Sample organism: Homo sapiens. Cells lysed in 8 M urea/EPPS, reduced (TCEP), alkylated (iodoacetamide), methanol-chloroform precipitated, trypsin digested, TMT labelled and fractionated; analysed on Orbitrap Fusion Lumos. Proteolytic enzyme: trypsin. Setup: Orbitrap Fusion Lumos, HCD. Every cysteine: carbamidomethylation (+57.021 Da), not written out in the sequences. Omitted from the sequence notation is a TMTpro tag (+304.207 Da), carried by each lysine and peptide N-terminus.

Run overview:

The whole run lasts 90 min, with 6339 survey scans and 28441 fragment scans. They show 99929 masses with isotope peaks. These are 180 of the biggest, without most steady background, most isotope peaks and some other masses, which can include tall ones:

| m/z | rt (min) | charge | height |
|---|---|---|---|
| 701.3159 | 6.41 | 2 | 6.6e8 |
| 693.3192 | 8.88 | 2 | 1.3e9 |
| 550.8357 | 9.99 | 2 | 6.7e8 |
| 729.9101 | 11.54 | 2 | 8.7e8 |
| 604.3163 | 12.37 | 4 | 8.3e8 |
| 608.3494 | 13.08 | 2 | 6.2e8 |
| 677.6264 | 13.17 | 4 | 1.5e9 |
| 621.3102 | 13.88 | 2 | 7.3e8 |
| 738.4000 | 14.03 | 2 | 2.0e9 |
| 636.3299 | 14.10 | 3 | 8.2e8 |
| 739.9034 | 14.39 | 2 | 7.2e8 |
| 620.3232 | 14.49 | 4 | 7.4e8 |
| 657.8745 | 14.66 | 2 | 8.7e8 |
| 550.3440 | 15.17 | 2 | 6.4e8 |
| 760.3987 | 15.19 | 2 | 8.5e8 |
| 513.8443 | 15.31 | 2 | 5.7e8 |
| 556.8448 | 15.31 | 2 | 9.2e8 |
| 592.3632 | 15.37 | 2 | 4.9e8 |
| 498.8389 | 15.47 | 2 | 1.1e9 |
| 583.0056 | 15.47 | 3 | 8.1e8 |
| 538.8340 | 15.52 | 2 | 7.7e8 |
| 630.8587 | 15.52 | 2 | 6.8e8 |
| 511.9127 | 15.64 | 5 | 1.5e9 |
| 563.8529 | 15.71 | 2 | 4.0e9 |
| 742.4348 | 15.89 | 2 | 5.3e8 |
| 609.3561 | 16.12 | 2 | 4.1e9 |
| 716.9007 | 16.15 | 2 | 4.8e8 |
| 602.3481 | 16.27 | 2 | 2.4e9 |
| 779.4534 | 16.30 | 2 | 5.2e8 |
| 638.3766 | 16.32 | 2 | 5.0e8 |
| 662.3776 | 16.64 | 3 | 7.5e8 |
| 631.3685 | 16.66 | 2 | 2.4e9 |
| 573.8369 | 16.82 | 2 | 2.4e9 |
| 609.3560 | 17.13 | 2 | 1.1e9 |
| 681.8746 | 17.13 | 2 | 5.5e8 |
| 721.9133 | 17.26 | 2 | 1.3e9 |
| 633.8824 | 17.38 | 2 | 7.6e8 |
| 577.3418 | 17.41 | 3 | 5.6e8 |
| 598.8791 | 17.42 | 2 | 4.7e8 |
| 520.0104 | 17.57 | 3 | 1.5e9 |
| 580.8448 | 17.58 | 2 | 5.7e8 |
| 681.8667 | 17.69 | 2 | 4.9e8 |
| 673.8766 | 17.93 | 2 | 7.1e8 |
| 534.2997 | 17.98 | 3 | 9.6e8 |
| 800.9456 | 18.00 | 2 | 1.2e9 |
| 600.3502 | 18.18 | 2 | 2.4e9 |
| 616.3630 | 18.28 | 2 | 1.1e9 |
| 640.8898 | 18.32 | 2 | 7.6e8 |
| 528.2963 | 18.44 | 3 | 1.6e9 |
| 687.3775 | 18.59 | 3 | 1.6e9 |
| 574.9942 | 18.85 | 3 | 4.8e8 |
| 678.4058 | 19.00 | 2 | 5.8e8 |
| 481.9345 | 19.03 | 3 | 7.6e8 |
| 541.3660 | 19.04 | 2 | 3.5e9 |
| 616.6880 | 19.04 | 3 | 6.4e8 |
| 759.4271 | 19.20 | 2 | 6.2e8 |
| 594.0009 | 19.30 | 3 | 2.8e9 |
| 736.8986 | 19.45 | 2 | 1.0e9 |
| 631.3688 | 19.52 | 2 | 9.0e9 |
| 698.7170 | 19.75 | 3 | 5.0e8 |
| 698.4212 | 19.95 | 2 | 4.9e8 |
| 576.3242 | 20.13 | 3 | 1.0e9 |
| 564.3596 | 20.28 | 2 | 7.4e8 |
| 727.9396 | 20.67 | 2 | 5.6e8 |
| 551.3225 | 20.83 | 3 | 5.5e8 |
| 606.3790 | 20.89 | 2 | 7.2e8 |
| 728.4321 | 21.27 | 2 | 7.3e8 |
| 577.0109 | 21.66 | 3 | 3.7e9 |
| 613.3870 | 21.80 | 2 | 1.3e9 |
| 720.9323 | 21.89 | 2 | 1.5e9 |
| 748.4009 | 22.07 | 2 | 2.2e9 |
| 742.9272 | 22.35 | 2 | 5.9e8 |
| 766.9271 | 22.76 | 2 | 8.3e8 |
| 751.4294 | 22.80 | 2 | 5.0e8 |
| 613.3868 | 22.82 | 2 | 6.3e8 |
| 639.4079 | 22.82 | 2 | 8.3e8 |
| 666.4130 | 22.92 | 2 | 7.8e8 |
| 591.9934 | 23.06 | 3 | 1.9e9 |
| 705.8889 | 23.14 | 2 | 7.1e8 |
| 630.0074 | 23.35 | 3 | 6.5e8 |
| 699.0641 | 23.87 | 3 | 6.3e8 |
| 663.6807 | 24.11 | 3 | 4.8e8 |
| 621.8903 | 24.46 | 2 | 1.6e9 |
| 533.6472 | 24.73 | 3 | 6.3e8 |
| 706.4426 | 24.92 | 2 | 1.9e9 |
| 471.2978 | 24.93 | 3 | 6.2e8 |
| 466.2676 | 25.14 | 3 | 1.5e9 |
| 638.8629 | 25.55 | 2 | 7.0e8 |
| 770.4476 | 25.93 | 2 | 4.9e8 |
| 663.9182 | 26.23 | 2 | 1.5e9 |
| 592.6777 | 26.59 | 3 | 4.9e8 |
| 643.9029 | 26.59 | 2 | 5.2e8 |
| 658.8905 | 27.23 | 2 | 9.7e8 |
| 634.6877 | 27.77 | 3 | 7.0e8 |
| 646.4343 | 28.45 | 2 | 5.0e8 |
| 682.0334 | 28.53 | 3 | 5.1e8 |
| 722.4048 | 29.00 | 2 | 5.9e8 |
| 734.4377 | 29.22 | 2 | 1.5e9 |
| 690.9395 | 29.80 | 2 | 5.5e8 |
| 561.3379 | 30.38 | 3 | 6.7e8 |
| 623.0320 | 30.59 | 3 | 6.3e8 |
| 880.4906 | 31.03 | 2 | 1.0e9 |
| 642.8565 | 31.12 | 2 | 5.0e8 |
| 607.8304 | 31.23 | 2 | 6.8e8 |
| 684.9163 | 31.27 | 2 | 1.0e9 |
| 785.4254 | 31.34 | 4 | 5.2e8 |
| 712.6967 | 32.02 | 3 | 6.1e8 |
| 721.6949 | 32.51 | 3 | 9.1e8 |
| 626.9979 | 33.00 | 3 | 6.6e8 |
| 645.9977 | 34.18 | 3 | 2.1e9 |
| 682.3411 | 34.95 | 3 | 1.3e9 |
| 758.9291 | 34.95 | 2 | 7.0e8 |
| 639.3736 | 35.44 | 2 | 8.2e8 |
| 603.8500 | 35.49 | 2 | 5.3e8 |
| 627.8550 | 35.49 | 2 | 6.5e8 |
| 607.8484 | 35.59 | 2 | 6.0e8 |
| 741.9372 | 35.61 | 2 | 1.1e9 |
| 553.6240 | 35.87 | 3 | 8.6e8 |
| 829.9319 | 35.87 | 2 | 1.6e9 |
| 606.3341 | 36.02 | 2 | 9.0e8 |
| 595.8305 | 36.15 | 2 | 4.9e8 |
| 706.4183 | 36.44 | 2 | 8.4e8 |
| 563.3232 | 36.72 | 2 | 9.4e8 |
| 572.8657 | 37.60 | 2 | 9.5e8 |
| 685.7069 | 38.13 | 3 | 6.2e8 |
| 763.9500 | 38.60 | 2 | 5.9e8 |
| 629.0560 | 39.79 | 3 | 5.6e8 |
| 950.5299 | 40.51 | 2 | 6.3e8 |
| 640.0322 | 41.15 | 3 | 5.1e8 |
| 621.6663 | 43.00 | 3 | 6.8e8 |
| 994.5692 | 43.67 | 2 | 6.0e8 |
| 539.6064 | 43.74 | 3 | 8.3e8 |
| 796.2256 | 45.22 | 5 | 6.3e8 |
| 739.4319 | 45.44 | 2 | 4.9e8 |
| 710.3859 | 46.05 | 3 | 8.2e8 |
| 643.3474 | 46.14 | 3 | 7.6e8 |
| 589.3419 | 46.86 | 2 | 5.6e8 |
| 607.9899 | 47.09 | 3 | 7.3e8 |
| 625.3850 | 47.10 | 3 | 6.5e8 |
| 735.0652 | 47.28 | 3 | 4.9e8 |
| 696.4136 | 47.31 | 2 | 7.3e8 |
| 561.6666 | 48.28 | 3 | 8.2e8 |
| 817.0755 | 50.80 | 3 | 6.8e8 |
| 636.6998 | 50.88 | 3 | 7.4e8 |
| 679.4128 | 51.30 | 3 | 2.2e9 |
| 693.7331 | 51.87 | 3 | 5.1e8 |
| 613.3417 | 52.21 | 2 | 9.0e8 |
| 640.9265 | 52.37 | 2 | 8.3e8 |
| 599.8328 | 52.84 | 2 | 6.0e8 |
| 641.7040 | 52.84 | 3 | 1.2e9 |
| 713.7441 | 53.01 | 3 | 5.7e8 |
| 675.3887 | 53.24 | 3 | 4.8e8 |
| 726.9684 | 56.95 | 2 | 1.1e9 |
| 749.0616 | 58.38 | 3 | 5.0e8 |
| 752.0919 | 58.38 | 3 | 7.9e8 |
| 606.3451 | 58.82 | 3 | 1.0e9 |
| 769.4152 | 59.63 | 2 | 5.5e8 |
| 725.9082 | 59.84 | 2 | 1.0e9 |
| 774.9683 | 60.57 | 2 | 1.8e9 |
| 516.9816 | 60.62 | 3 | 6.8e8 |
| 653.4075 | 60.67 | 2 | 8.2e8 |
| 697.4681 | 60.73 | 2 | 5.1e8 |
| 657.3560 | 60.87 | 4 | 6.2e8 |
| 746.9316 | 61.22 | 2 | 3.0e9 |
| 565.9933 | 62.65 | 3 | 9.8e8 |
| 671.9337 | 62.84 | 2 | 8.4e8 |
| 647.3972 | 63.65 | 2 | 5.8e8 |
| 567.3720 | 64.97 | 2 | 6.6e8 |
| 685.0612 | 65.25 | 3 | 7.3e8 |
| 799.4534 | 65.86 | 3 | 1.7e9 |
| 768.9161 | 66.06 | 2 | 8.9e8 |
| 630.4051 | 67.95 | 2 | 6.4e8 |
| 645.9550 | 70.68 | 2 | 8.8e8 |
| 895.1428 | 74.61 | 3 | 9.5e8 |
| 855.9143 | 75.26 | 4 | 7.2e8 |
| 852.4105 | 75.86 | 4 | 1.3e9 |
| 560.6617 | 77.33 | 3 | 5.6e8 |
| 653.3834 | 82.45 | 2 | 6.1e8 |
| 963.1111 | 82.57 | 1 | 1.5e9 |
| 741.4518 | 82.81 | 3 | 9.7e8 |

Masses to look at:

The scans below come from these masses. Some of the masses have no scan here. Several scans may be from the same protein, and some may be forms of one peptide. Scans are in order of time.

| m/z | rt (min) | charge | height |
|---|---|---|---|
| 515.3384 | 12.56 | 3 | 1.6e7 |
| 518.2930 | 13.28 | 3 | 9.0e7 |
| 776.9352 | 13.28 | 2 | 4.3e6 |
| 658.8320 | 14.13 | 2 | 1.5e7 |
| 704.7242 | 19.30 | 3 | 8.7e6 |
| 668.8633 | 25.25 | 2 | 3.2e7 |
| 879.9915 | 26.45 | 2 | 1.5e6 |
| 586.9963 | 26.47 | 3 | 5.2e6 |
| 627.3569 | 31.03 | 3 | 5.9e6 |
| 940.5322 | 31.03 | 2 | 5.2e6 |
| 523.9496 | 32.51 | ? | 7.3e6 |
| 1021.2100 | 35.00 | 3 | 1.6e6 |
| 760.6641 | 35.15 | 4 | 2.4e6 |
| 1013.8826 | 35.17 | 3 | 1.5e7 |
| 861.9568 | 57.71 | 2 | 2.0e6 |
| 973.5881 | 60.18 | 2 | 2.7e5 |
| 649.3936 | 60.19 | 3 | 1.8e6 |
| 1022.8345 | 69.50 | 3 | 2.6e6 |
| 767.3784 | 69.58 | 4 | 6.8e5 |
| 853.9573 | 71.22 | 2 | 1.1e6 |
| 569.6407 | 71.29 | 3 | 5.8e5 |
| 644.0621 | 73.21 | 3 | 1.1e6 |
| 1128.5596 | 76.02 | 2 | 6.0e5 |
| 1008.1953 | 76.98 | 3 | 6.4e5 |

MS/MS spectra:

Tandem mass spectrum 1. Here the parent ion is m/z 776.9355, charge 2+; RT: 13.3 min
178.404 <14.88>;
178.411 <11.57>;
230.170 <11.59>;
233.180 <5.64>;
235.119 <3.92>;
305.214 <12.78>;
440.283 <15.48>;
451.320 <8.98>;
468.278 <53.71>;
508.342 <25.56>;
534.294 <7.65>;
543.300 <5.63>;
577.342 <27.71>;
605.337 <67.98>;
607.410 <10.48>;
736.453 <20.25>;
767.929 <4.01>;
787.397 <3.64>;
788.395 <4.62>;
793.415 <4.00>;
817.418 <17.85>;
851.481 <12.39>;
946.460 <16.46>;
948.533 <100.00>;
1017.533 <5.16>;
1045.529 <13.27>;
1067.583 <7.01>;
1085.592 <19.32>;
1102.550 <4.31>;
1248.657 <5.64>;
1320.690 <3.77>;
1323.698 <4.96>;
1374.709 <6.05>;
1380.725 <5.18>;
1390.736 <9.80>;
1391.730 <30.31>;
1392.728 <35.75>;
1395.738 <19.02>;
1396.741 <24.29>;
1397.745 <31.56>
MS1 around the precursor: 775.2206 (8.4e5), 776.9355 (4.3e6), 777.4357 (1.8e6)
Rank 1: YHPDEVGK
Confidence in the match: 0.99
Source protein: Serrate RNA effector molecule homolog (SRRT, Q9BXP5)
Identified fragments: 235.119 is HP internal | 305.214 is tag ion | 440.283 is a1 | 451.320 is y1 | 468.278 is b1 | 508.342 is y2 | 534.294 is y7-H2O++ | 543.300 is y7++ | 577.342 is a2 | 605.337 is b2 | 607.410 is y3 | 736.453 is y4 | 767.929 is precursor-H2O++ | 817.418 is b4 | 851.481 is y5 | 946.460 is b5 | 948.533 is y6 | 1017.533 is a6 | 1045.529 is b6 | 1067.583 is y7-H2O | 1085.592 is y7 | 1102.550 is b7

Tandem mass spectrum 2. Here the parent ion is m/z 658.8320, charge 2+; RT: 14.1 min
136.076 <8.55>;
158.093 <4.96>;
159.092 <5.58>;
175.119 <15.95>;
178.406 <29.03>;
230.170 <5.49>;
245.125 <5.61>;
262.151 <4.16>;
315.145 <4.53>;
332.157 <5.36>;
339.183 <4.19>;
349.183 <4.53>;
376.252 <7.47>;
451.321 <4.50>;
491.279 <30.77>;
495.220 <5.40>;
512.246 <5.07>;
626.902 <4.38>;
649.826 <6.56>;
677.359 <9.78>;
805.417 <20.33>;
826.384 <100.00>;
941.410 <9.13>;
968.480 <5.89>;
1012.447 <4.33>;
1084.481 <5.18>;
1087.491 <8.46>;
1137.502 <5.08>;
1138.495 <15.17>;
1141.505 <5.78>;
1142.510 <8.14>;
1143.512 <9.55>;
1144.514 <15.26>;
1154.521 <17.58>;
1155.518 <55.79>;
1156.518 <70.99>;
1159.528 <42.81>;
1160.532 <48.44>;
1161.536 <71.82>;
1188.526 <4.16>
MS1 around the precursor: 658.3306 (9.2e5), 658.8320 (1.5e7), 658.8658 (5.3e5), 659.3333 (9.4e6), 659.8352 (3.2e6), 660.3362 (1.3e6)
Rank 1: ADWQYSSR
Confidence in the match: 0.99
Source protein: Alpha/beta hydrolase domain-containing protein 17B (ABHD17B, Q5VST6)
Identified fragments: 136.076 is immonium Y | 158.093 is y1-NH3 | 159.092 is immonium W | 175.119 is y1 | 245.125 is y2-NH3 | 262.151 is y2 | 332.157 is y3-NH3 | 349.183 is y3 | 376.252 is b1 | 491.279 is b2 | 495.220 is y4-NH3 | 512.246 is y4 | 649.826 is precursor-H2O++ | 677.359 is b3 | 805.417 is b4 | 826.384 is y6 | 941.410 is y7 | 968.480 is b5

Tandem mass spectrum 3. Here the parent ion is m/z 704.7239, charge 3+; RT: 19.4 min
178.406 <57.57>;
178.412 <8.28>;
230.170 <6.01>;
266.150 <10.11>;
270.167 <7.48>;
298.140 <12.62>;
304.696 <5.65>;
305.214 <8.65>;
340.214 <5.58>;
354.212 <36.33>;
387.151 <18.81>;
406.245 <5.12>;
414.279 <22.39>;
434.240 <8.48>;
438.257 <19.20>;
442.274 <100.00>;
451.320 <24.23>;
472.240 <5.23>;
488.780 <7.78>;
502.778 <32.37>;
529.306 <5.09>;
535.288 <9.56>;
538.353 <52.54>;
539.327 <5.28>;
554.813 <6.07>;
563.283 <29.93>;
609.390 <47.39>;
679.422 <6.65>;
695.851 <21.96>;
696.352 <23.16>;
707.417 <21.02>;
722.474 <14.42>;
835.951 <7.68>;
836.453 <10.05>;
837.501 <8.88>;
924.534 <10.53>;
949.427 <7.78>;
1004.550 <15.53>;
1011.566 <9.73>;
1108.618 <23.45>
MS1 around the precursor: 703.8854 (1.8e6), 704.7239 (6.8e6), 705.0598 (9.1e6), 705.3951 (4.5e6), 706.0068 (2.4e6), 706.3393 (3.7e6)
Rank 1: HPPAPAEPSSDLASK
Confidence in the match: 0.99
Source protein: Ribosome-binding protein 1 (RRBP1, Q9P2E9)
Identified fragments: 266.150 is PPA internal | 270.167 is b2++ | 298.140 is PAE internal | 305.214 is tag ion | 354.212 is b4++ | 387.151 is PSSD internal | 414.279 is a1 | 434.240 is PPAPA internal | 438.257 is b6++ | 442.274 is b1 | 451.320 is y1 | 502.778 is b7++ | 538.353 is y2 | 539.327 is b2 | 554.813 is y8++ | 563.283 is PPAPAE internal | 609.390 is y3 | 679.422 is a4 | 695.851 is b11++ | 696.352 is b11++ iso1 | 707.417 is b4 | 722.474 is y4 | 835.951 is y14++ | 836.453 is y14++ iso1 | 837.501 is y5 | 924.534 is y6 | 1004.550 is b7 | 1011.566 is y7 | 1108.618 is y8

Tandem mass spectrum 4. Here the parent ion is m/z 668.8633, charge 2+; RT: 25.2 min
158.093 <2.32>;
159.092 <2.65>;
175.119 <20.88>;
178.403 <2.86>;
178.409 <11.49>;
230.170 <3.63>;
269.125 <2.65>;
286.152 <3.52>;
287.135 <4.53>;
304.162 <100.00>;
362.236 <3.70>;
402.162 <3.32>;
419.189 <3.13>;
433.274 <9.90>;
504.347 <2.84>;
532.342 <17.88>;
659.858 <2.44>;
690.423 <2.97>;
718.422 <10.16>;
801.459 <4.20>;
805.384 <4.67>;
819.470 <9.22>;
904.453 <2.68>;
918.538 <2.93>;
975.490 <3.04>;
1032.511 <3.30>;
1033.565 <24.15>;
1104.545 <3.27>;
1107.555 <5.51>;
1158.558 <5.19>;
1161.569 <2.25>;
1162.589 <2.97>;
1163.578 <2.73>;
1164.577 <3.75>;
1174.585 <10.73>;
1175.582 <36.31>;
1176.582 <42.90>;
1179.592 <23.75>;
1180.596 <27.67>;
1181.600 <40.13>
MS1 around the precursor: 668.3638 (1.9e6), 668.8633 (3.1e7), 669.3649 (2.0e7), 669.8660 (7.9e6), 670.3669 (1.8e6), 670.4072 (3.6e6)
Rank 1: GAVWTVDER
Confidence in the match: 0.99
Source protein: Forkhead box protein P4 (FOXP4, Q8IVH2)
Identified fragments: 158.093 is y1-NH3 | 159.092 is immonium W | 175.119 is y1 | 286.152 is y2-H2O | 287.135 is y2-NH3 | 304.162 is y2 | 362.236 is b1 | 402.162 is y3-NH3 | 419.189 is y3 | 433.274 is b2 | 504.347 is a3 | 532.342 is b3 | 659.858 is precursor-H2O++ | 690.423 is a4 | 718.422 is b4 | 801.459 is b5-H2O | 805.384 is y6 | 819.470 is b5 | 904.453 is y7 | 918.538 is b6 | 975.490 is y8 | 1033.565 is b7

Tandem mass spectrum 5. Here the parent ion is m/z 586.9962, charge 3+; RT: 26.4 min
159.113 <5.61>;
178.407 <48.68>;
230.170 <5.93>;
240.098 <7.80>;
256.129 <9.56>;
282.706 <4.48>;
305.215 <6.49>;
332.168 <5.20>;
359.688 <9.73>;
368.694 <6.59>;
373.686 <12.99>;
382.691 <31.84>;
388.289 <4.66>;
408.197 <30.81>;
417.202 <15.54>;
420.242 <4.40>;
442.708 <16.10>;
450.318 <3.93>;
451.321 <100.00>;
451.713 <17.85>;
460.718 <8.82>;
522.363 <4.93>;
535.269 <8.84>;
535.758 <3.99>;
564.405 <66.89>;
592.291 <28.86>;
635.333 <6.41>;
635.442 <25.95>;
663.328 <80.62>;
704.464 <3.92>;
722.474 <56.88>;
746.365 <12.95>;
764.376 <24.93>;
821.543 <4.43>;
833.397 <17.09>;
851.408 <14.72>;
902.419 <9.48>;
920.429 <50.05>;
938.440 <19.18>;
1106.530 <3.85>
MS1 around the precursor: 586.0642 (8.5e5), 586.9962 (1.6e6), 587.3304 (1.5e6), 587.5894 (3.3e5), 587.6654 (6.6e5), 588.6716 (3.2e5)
Rank 1: DDGATSSVSALK
Confidence in the match: 0.99
Source protein: DNA polymerase epsilon catalytic subunit A (POLE, Q07864)
Identified fragments: 282.706 is y2++ | 305.215 is tag ion | 420.242 is b1 | 451.321 is y1 | 535.269 is b2 | 564.405 is y2 | 592.291 is b3 | 635.333 is a4 | 635.442 is y3 | 663.328 is b4 | 704.464 is y4-H2O | 722.474 is y4 | 746.365 is b5-H2O | 764.376 is b5 | 821.543 is y5 | 833.397 is b6-H2O | 851.408 is b6 | 920.429 is b7-H2O | 938.440 is b7 | 1106.530 is b9-H2O

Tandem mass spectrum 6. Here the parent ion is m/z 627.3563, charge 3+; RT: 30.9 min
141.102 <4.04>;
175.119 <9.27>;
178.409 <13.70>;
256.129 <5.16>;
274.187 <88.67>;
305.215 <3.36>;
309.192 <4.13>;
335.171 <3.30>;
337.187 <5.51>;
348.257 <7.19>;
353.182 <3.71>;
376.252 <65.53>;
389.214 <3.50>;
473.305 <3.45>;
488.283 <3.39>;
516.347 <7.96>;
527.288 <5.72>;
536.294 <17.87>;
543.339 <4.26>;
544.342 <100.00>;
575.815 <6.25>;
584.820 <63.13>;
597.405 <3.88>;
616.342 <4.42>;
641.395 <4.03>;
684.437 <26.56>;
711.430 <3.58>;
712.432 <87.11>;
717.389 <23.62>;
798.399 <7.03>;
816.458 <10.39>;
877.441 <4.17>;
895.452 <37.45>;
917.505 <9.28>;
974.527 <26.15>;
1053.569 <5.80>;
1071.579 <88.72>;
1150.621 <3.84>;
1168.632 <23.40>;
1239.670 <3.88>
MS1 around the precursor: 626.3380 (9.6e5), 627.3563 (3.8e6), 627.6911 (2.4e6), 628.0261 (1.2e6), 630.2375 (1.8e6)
Rank 1: APAPAPPGTVTQVDVR
Confidence in the match: 0.99
Source protein: Epidermal growth factor receptor kinase substrate 8 (EPS8, Q12929)
Identified fragments: 175.119 is y1 | 256.129 is PGT internal | 274.187 is y2 | 305.215 is tag ion | 337.187 is PAPA internal | 348.257 is a1 | 353.182 is PPGT internal | 376.252 is b1 | 389.214 is y3 | 473.305 is b2 | 488.283 is y4 | 516.347 is a3 | 527.288 is y10-H2O++ | 536.294 is y10++ | 544.342 is b3 | 575.815 is y11-H2O++ | 584.820 is y11++ | 616.342 is y5 | 641.395 is b4 | 684.437 is a5 | 712.432 is b5 | 717.389 is y6 | 816.458 is y7 | 917.505 is y8 | 974.527 is y9 | 1053.569 is y10-H2O | 1071.579 is y10 | 1150.621 is y11-H2O | 1168.632 is y11 | 1239.670 is y12

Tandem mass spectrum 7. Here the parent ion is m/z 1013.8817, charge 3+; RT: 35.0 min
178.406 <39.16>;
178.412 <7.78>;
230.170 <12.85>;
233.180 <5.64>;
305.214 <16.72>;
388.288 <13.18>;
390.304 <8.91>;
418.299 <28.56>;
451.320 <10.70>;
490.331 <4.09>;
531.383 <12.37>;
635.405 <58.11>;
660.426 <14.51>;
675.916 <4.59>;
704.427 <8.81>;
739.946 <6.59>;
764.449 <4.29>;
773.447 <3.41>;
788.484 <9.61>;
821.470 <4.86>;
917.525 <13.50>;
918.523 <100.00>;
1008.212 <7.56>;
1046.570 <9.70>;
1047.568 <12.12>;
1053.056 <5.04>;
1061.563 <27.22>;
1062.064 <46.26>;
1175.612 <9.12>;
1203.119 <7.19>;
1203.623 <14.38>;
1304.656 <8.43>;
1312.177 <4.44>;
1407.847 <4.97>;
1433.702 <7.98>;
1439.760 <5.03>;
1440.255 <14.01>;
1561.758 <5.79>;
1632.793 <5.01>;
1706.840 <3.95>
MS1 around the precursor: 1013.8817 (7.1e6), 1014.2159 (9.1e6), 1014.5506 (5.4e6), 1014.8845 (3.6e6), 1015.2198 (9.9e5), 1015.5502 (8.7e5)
Rank 1: ILEQEEEEEQAGKPGEPSK
Confidence in the match: 0.99
Source protein: Serrate RNA effector molecule homolog (SRRT, Q9BXP5)
Identified fragments: 305.214 is tag ion | 390.304 is a1 | 418.299 is b1 | 451.320 is y1 | 490.331 is GK internal | 531.383 is b2 | 635.405 is y3 | 660.426 is b3 | 675.916 is y7++ | 704.427 is y8++ | 739.946 is y9++ | 764.449 is y4 | 788.484 is b4 | 821.470 is y5 | 917.525 is b5 | 918.523 is y6 | 1008.212 is precursor-NH3+++ | 1046.570 is b6 | 1047.568 is b6 iso1 | 1053.056 is b13-NH3++ | 1061.563 is b13++ | 1062.064 is y14++ | 1175.612 is b7 | 1203.119 is b16++ | 1203.623 is b16++ iso1 | 1304.656 is b8 | 1407.847 is y8 | 1433.702 is b9 | 1561.758 is b10 | 1632.793 is b11

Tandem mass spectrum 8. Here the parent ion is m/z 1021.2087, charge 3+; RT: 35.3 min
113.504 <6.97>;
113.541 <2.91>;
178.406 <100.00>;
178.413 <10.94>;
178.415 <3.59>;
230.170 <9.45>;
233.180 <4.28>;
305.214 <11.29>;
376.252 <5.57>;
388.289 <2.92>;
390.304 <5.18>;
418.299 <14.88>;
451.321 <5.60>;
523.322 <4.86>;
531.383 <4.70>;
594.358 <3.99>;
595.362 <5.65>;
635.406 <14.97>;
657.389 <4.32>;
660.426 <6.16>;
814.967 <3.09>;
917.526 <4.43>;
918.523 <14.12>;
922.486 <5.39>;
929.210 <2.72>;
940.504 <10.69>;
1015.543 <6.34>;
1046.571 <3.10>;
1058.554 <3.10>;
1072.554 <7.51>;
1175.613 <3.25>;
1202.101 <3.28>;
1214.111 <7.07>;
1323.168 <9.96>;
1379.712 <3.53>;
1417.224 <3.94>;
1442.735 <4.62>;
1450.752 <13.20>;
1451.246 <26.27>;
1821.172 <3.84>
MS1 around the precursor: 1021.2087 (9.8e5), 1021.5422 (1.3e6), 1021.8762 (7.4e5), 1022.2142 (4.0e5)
Relative to scan 7, the neutral mass is about 21.98 Da heavier. The peaks in common include scan 7's b1, b2, b3, b5, b6, b7, y1 and y3. Shifted by that mass, divided by the ion's charge: scan 7's b16++ to 1214.111, y6 to 940.504.
Rank 1: ILEQEEEEEQAGKPGEPSK, carrying a sodium ion in place of a proton (+21.982 Da) at an undetermined site
Confidence in the match: 0.90
Source protein: Serrate RNA effector molecule homolog (SRRT, Q9BXP5)
Identified fragments: 305.214 is tag ion | 390.304 is a1 | 418.299 is b1 | 451.321 is y1 | 531.383 is b2 | 635.406 is y3 | 660.426 is b3 | 814.967 is y10++ | 917.526 is b5 | 922.486 is y6-H2O | 940.504 is y6 | 1015.543 is precursor-NH3+++ | 1046.571 is b6 | 1175.613 is b7 | 1214.111 is b16++

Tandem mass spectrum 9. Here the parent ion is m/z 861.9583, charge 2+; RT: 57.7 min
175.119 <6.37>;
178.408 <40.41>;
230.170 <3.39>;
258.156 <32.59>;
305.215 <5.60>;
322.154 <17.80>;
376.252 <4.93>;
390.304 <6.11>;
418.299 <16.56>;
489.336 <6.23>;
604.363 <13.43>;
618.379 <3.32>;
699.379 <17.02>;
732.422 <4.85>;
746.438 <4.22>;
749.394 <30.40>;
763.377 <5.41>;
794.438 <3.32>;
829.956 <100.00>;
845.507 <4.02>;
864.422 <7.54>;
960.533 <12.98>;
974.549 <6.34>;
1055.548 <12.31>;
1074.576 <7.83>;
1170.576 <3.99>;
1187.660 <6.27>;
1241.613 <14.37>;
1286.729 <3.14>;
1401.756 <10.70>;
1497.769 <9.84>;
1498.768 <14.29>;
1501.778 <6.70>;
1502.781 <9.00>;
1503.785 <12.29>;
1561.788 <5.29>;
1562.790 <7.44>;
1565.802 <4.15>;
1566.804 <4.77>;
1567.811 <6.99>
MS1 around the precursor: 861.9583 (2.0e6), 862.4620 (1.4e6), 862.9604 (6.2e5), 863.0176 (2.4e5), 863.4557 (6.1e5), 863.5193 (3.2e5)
Rank 1: IADQLDNIVDM(+15.99)R
Confidence in the match: 0.99
Source protein: DNA polymerase epsilon catalytic subunit A (POLE, Q07864)
Identified fragments: 175.119 is y1 | 258.156 is y2-CH4SO | 305.215 is tag ion | 322.154 is y2 | 390.304 is a1 | 418.299 is b1 | 489.336 is b2 | 604.363 is b3 | 699.379 is y6-CH4SO | 732.422 is b4 | 763.377 is y6 | 829.956 is precursor-CH4SO++ | 845.507 is b5 | 960.533 is b6 | 1055.548 is y9-CH4SO | 1074.576 is b7 | 1170.576 is y10-CH4SO | 1187.660 is b8 | 1241.613 is y11-CH4SO | 1286.729 is b9 | 1401.756 is b10

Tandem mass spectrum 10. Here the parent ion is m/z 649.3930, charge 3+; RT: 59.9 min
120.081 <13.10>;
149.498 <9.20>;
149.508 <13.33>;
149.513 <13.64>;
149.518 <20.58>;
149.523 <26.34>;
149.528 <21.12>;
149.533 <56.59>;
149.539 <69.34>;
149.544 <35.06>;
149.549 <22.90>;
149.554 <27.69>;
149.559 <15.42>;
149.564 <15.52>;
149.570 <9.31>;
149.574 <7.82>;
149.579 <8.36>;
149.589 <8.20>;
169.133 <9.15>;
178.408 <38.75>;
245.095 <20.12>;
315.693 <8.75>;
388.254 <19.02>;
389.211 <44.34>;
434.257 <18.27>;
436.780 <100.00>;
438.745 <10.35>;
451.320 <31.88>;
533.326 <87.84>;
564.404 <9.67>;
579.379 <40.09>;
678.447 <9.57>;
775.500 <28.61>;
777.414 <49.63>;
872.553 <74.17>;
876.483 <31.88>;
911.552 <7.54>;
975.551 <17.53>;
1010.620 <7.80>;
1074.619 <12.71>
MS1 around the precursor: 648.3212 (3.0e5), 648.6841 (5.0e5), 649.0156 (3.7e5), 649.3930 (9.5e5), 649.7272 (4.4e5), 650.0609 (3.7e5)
Rank 1: EVPM(+15.99)VVVPPVGAK
Confidence in the match: 0.99
Source protein: Ribosome-binding protein 1 (RRBP1, Q9P2E9)
Identified fragments: 245.095 is PM(+15.99) internal | 388.254 is y5++ | 434.257 is b1 | 436.780 is y6++ | 451.320 is y1 | 533.326 is b2 | 579.379 is y3 | 678.447 is y4 | 775.500 is y5 | 777.414 is b4 | 872.553 is y6 | 876.483 is b5 | 911.552 is b6-CH4SO | 975.551 is b6 | 1010.620 is b7-CH4SO | 1074.619 is b7

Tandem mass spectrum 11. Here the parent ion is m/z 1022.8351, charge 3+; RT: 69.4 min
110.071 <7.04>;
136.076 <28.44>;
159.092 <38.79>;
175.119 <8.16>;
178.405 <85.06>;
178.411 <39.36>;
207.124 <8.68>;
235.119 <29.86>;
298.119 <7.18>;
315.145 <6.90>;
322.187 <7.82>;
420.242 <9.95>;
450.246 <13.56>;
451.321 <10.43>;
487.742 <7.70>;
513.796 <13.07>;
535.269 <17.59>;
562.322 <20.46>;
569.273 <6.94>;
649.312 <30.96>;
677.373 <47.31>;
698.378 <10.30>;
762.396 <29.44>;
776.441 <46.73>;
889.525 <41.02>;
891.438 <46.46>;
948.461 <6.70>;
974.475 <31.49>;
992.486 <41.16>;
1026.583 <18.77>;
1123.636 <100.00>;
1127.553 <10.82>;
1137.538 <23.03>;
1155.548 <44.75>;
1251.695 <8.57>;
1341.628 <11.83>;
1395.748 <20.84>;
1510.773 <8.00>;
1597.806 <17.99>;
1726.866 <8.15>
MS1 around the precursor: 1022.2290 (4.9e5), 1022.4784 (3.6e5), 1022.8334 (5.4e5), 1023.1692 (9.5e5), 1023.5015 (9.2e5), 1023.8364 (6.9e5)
Rank 1: DDNLETYWQSDGSQPHLVNIQFR
Confidence in the match: 0.99
Source protein: Anaphase-promoting complex subunit 10 (ANAPC10, Q9UM13)
Identified fragments: 110.071 is immonium H | 136.076 is immonium Y | 159.092 is immonium W | 175.119 is y1 | 207.124 is PH-CO internal | 235.119 is PH internal | 315.145 is WQ internal | 322.187 is y2 | 420.242 is b1 | 450.246 is y3 | 513.796 is y8++ | 535.269 is b2 | 562.322 is y9++ | 649.312 is b3 | 677.373 is y5 | 698.378 is y12++ | 762.396 is b4 | 776.441 is y6 | 889.525 is y7 | 891.438 is b5 | 974.475 is b6-H2O | 992.486 is b6 | 1026.583 is y8 | 1123.636 is y9 | 1127.553 is a7 | 1137.538 is b7-H2O | 1155.548 is b7 | 1251.695 is y10 | 1341.628 is b8 | 1395.748 is y12 | 1510.773 is y13 | 1597.806 is y14

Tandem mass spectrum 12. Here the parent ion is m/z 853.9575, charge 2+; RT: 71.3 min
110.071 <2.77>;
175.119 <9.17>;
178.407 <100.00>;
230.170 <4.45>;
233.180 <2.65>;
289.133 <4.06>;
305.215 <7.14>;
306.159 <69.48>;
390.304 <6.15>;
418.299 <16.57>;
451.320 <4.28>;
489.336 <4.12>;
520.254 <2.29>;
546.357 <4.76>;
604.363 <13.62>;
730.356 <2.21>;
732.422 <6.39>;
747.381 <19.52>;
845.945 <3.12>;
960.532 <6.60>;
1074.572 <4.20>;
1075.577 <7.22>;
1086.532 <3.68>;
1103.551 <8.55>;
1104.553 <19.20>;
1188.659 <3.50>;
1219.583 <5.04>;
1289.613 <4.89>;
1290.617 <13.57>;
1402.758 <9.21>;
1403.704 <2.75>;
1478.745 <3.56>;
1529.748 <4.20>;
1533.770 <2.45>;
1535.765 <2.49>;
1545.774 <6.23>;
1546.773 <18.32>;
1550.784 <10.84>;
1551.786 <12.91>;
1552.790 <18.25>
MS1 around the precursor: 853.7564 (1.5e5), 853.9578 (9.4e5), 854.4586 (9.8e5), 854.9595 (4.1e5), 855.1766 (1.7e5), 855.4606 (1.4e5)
Relative to scan 9, this peptide measures about 16.00 Da lighter. Recurring here: that scan's b1, b2, b3, b4, b6, b7 and y1. Moved by the same mass: scan 9's y2 to 306.159, y6 to 747.381.
Rank 1: IADQLDNIVDMR
Confidence in the match: 0.99
Source protein: DNA polymerase epsilon catalytic subunit A (POLE, Q07864)
Identified fragments: 175.119 is y1 | 289.133 is y2-NH3 | 305.215 is tag ion | 306.159 is y2 | 390.304 is a1 | 418.299 is b1 | 489.336 is b2 | 520.254 is y4 | 604.363 is b3 | 730.356 is y6-NH3 | 732.422 is b4 | 747.381 is y6 | 960.532 is b6 | 1074.572 is b7 | 1086.532 is y9-NH3 | 1103.551 is y9 | 1289.613 is y11

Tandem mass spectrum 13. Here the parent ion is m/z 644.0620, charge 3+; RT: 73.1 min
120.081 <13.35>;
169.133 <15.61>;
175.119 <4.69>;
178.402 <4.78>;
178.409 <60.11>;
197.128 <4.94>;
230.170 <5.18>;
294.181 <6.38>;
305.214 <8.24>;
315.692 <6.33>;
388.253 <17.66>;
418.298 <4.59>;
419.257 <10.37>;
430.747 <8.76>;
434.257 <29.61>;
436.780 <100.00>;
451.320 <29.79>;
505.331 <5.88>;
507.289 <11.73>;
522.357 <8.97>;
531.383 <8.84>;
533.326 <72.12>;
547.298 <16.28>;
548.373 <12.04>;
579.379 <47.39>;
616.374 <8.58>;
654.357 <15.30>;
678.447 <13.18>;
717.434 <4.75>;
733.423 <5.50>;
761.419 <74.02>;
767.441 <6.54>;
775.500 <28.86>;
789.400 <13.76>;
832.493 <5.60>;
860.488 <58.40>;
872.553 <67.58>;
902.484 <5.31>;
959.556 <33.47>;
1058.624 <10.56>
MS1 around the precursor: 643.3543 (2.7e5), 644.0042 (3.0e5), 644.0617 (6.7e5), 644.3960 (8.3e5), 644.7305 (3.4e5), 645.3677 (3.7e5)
Against scan 10, the neutral mass is about 15.99 Da lighter. The peaks in common include scan 10's b2, y1, y3, y4, y5, y5++, y6 and y6++. Moved by the same mass: that scan's b4 to 761.419, b5 to 860.488, b6 to 959.556, b7 to 1058.624.
Rank 1: EVPMVVVPPVGAK
Confidence in the match: 0.99
Source protein: Ribosome-binding protein 1 (RRBP1, Q9P2E9)
Identified fragments: 169.133 is VP-CO internal | 197.128 is VP internal | 294.181 is VPP internal | 305.214 is tag ion | 388.253 is y5++ | 434.257 is b1 | 436.780 is y6++ | 451.320 is y1 | 505.331 is a2 | 522.357 is y2 | 533.326 is b2 | 579.379 is y3 | 678.447 is y4 | 733.423 is a4 | 761.419 is b4 | 775.500 is y5 | 832.493 is a5 | 860.488 is b5 | 872.553 is y6 | 959.556 is b6 | 1058.624 is b7

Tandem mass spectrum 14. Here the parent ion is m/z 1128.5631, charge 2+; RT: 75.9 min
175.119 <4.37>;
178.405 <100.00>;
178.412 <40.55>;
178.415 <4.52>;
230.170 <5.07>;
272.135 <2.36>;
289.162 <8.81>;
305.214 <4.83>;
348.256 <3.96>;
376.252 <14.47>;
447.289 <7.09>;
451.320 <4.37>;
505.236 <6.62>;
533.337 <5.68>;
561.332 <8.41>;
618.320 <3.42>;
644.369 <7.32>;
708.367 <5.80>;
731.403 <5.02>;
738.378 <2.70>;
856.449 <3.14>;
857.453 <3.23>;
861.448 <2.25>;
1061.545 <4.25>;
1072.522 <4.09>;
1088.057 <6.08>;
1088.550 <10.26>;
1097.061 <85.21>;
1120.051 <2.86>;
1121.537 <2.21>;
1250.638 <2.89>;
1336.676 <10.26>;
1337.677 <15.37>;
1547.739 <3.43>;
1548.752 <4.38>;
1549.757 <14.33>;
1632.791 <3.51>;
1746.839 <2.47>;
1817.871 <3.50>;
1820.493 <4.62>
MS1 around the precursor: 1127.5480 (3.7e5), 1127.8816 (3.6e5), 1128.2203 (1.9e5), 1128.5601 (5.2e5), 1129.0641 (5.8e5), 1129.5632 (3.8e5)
Rank 1: AANM(+15.99)PDSELFELISENR
Confidence in the match: 0.99
Source protein: DNA polymerase epsilon catalytic subunit A (POLE, Q07864)
Identified fragments: 175.119 is y1 | 272.135 is y2-NH3 | 289.162 is y2 | 305.214 is tag ion | 348.256 is a1 | 376.252 is b1 | 447.289 is b2 | 505.236 is y4 | 533.337 is a3 | 561.332 is b3 | 618.320 is y5 | 644.369 is b4-CH4SO | 708.367 is b4 | 731.403 is y6 | 856.449 is b6-CH4SO | 857.453 is b6-CH4SO iso1 | 1072.522 is b8-CH4SO | 1120.051 is precursor-NH3++ | 1336.676 is y11 | 1337.677 is y11 iso1 | 1548.752 is y13

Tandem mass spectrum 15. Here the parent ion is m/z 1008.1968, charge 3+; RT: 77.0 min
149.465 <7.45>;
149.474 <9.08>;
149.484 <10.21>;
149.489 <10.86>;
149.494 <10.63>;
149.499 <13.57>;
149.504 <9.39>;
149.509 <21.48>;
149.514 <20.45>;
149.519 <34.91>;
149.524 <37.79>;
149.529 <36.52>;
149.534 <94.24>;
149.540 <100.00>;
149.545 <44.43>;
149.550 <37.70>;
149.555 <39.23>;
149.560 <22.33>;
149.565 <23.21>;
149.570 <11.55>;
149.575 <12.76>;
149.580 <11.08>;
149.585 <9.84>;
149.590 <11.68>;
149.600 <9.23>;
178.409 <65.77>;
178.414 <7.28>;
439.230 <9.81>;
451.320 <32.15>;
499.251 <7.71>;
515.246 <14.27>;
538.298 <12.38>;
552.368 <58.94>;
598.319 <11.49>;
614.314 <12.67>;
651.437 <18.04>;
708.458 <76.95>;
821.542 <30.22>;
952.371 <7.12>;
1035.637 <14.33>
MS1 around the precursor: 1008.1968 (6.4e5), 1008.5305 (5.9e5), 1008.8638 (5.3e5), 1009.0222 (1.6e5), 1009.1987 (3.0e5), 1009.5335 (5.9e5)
Rank 1: unidentified

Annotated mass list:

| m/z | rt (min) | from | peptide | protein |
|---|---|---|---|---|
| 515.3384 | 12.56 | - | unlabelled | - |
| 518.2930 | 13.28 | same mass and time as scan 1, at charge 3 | YHPDEVGK | SRRT |
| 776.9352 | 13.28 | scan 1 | YHPDEVGK | SRRT |
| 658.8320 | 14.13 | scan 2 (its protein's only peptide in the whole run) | ADWQYSSR | ABHD17B (rests on one peptide) |
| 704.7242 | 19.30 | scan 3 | HPPAPAEPSSDLASK | RRBP1 |
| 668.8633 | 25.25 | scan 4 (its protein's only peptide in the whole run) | GAVWTVDER | FOXP4 (rests on one peptide) |
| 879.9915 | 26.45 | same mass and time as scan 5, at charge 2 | DDGATSSVSALK | POLE |
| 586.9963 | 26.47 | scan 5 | DDGATSSVSALK | POLE |
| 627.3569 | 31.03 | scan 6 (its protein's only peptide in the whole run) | APAPAPPGTVTQVDVR | EPS8 (rests on one peptide) |
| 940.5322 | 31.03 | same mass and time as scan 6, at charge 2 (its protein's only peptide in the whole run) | APAPAPPGTVTQVDVR | EPS8 (rests on one peptide) |
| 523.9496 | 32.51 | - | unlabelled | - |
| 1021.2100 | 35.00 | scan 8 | ILEQEEEEEQAGKPGEPSK with a sodium ion in place of a proton (+21.982 Da); the site is not settled | SRRT |
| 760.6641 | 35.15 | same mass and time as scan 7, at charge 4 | ILEQEEEEEQAGKPGEPSK | SRRT |
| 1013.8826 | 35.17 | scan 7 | ILEQEEEEEQAGKPGEPSK | SRRT |
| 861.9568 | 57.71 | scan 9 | IADQLDNIVDM(+15.99)R | POLE |
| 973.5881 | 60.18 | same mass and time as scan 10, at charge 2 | EVPM(+15.99)VVVPPVGAK | RRBP1 |
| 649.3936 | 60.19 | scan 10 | EVPM(+15.99)VVVPPVGAK | RRBP1 |
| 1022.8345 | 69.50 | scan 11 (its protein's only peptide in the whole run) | DDNLETYWQSDGSQPHLVNIQFR | ANAPC10 (rests on one peptide) |
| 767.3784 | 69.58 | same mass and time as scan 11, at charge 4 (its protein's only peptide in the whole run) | DDNLETYWQSDGSQPHLVNIQFR | ANAPC10 (rests on one peptide) |
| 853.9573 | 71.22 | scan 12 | IADQLDNIVDMR | POLE |
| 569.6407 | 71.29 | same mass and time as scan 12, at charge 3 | IADQLDNIVDMR | POLE |
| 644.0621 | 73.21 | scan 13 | EVPMVVVPPVGAK | RRBP1 |
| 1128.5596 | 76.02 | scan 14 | AANM(+15.99)PDSELFELISENR | POLE |
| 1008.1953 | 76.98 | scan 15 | unlabelled | - |

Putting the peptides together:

- Scans 1, 7 and 8: 2 peptides of Serrate RNA effector molecule homolog (SRRT, Q9BXP5). These scans cover residues 201-208 and 267-285 of its 876 residues.
- Scans 3, 10 and 13: 2 peptides of Ribosome-binding protein 1 (RRBP1, Q9P2E9). These scans cover residues 176-188 and 1099-1113 of its 1410 residues.
- Scans 5, 9, 12 and 14: 3 peptides of DNA polymerase epsilon catalytic subunit A (POLE, Q07864). These scans cover residues 22-33, 211-222 and 1021-1037 of its 2286 residues.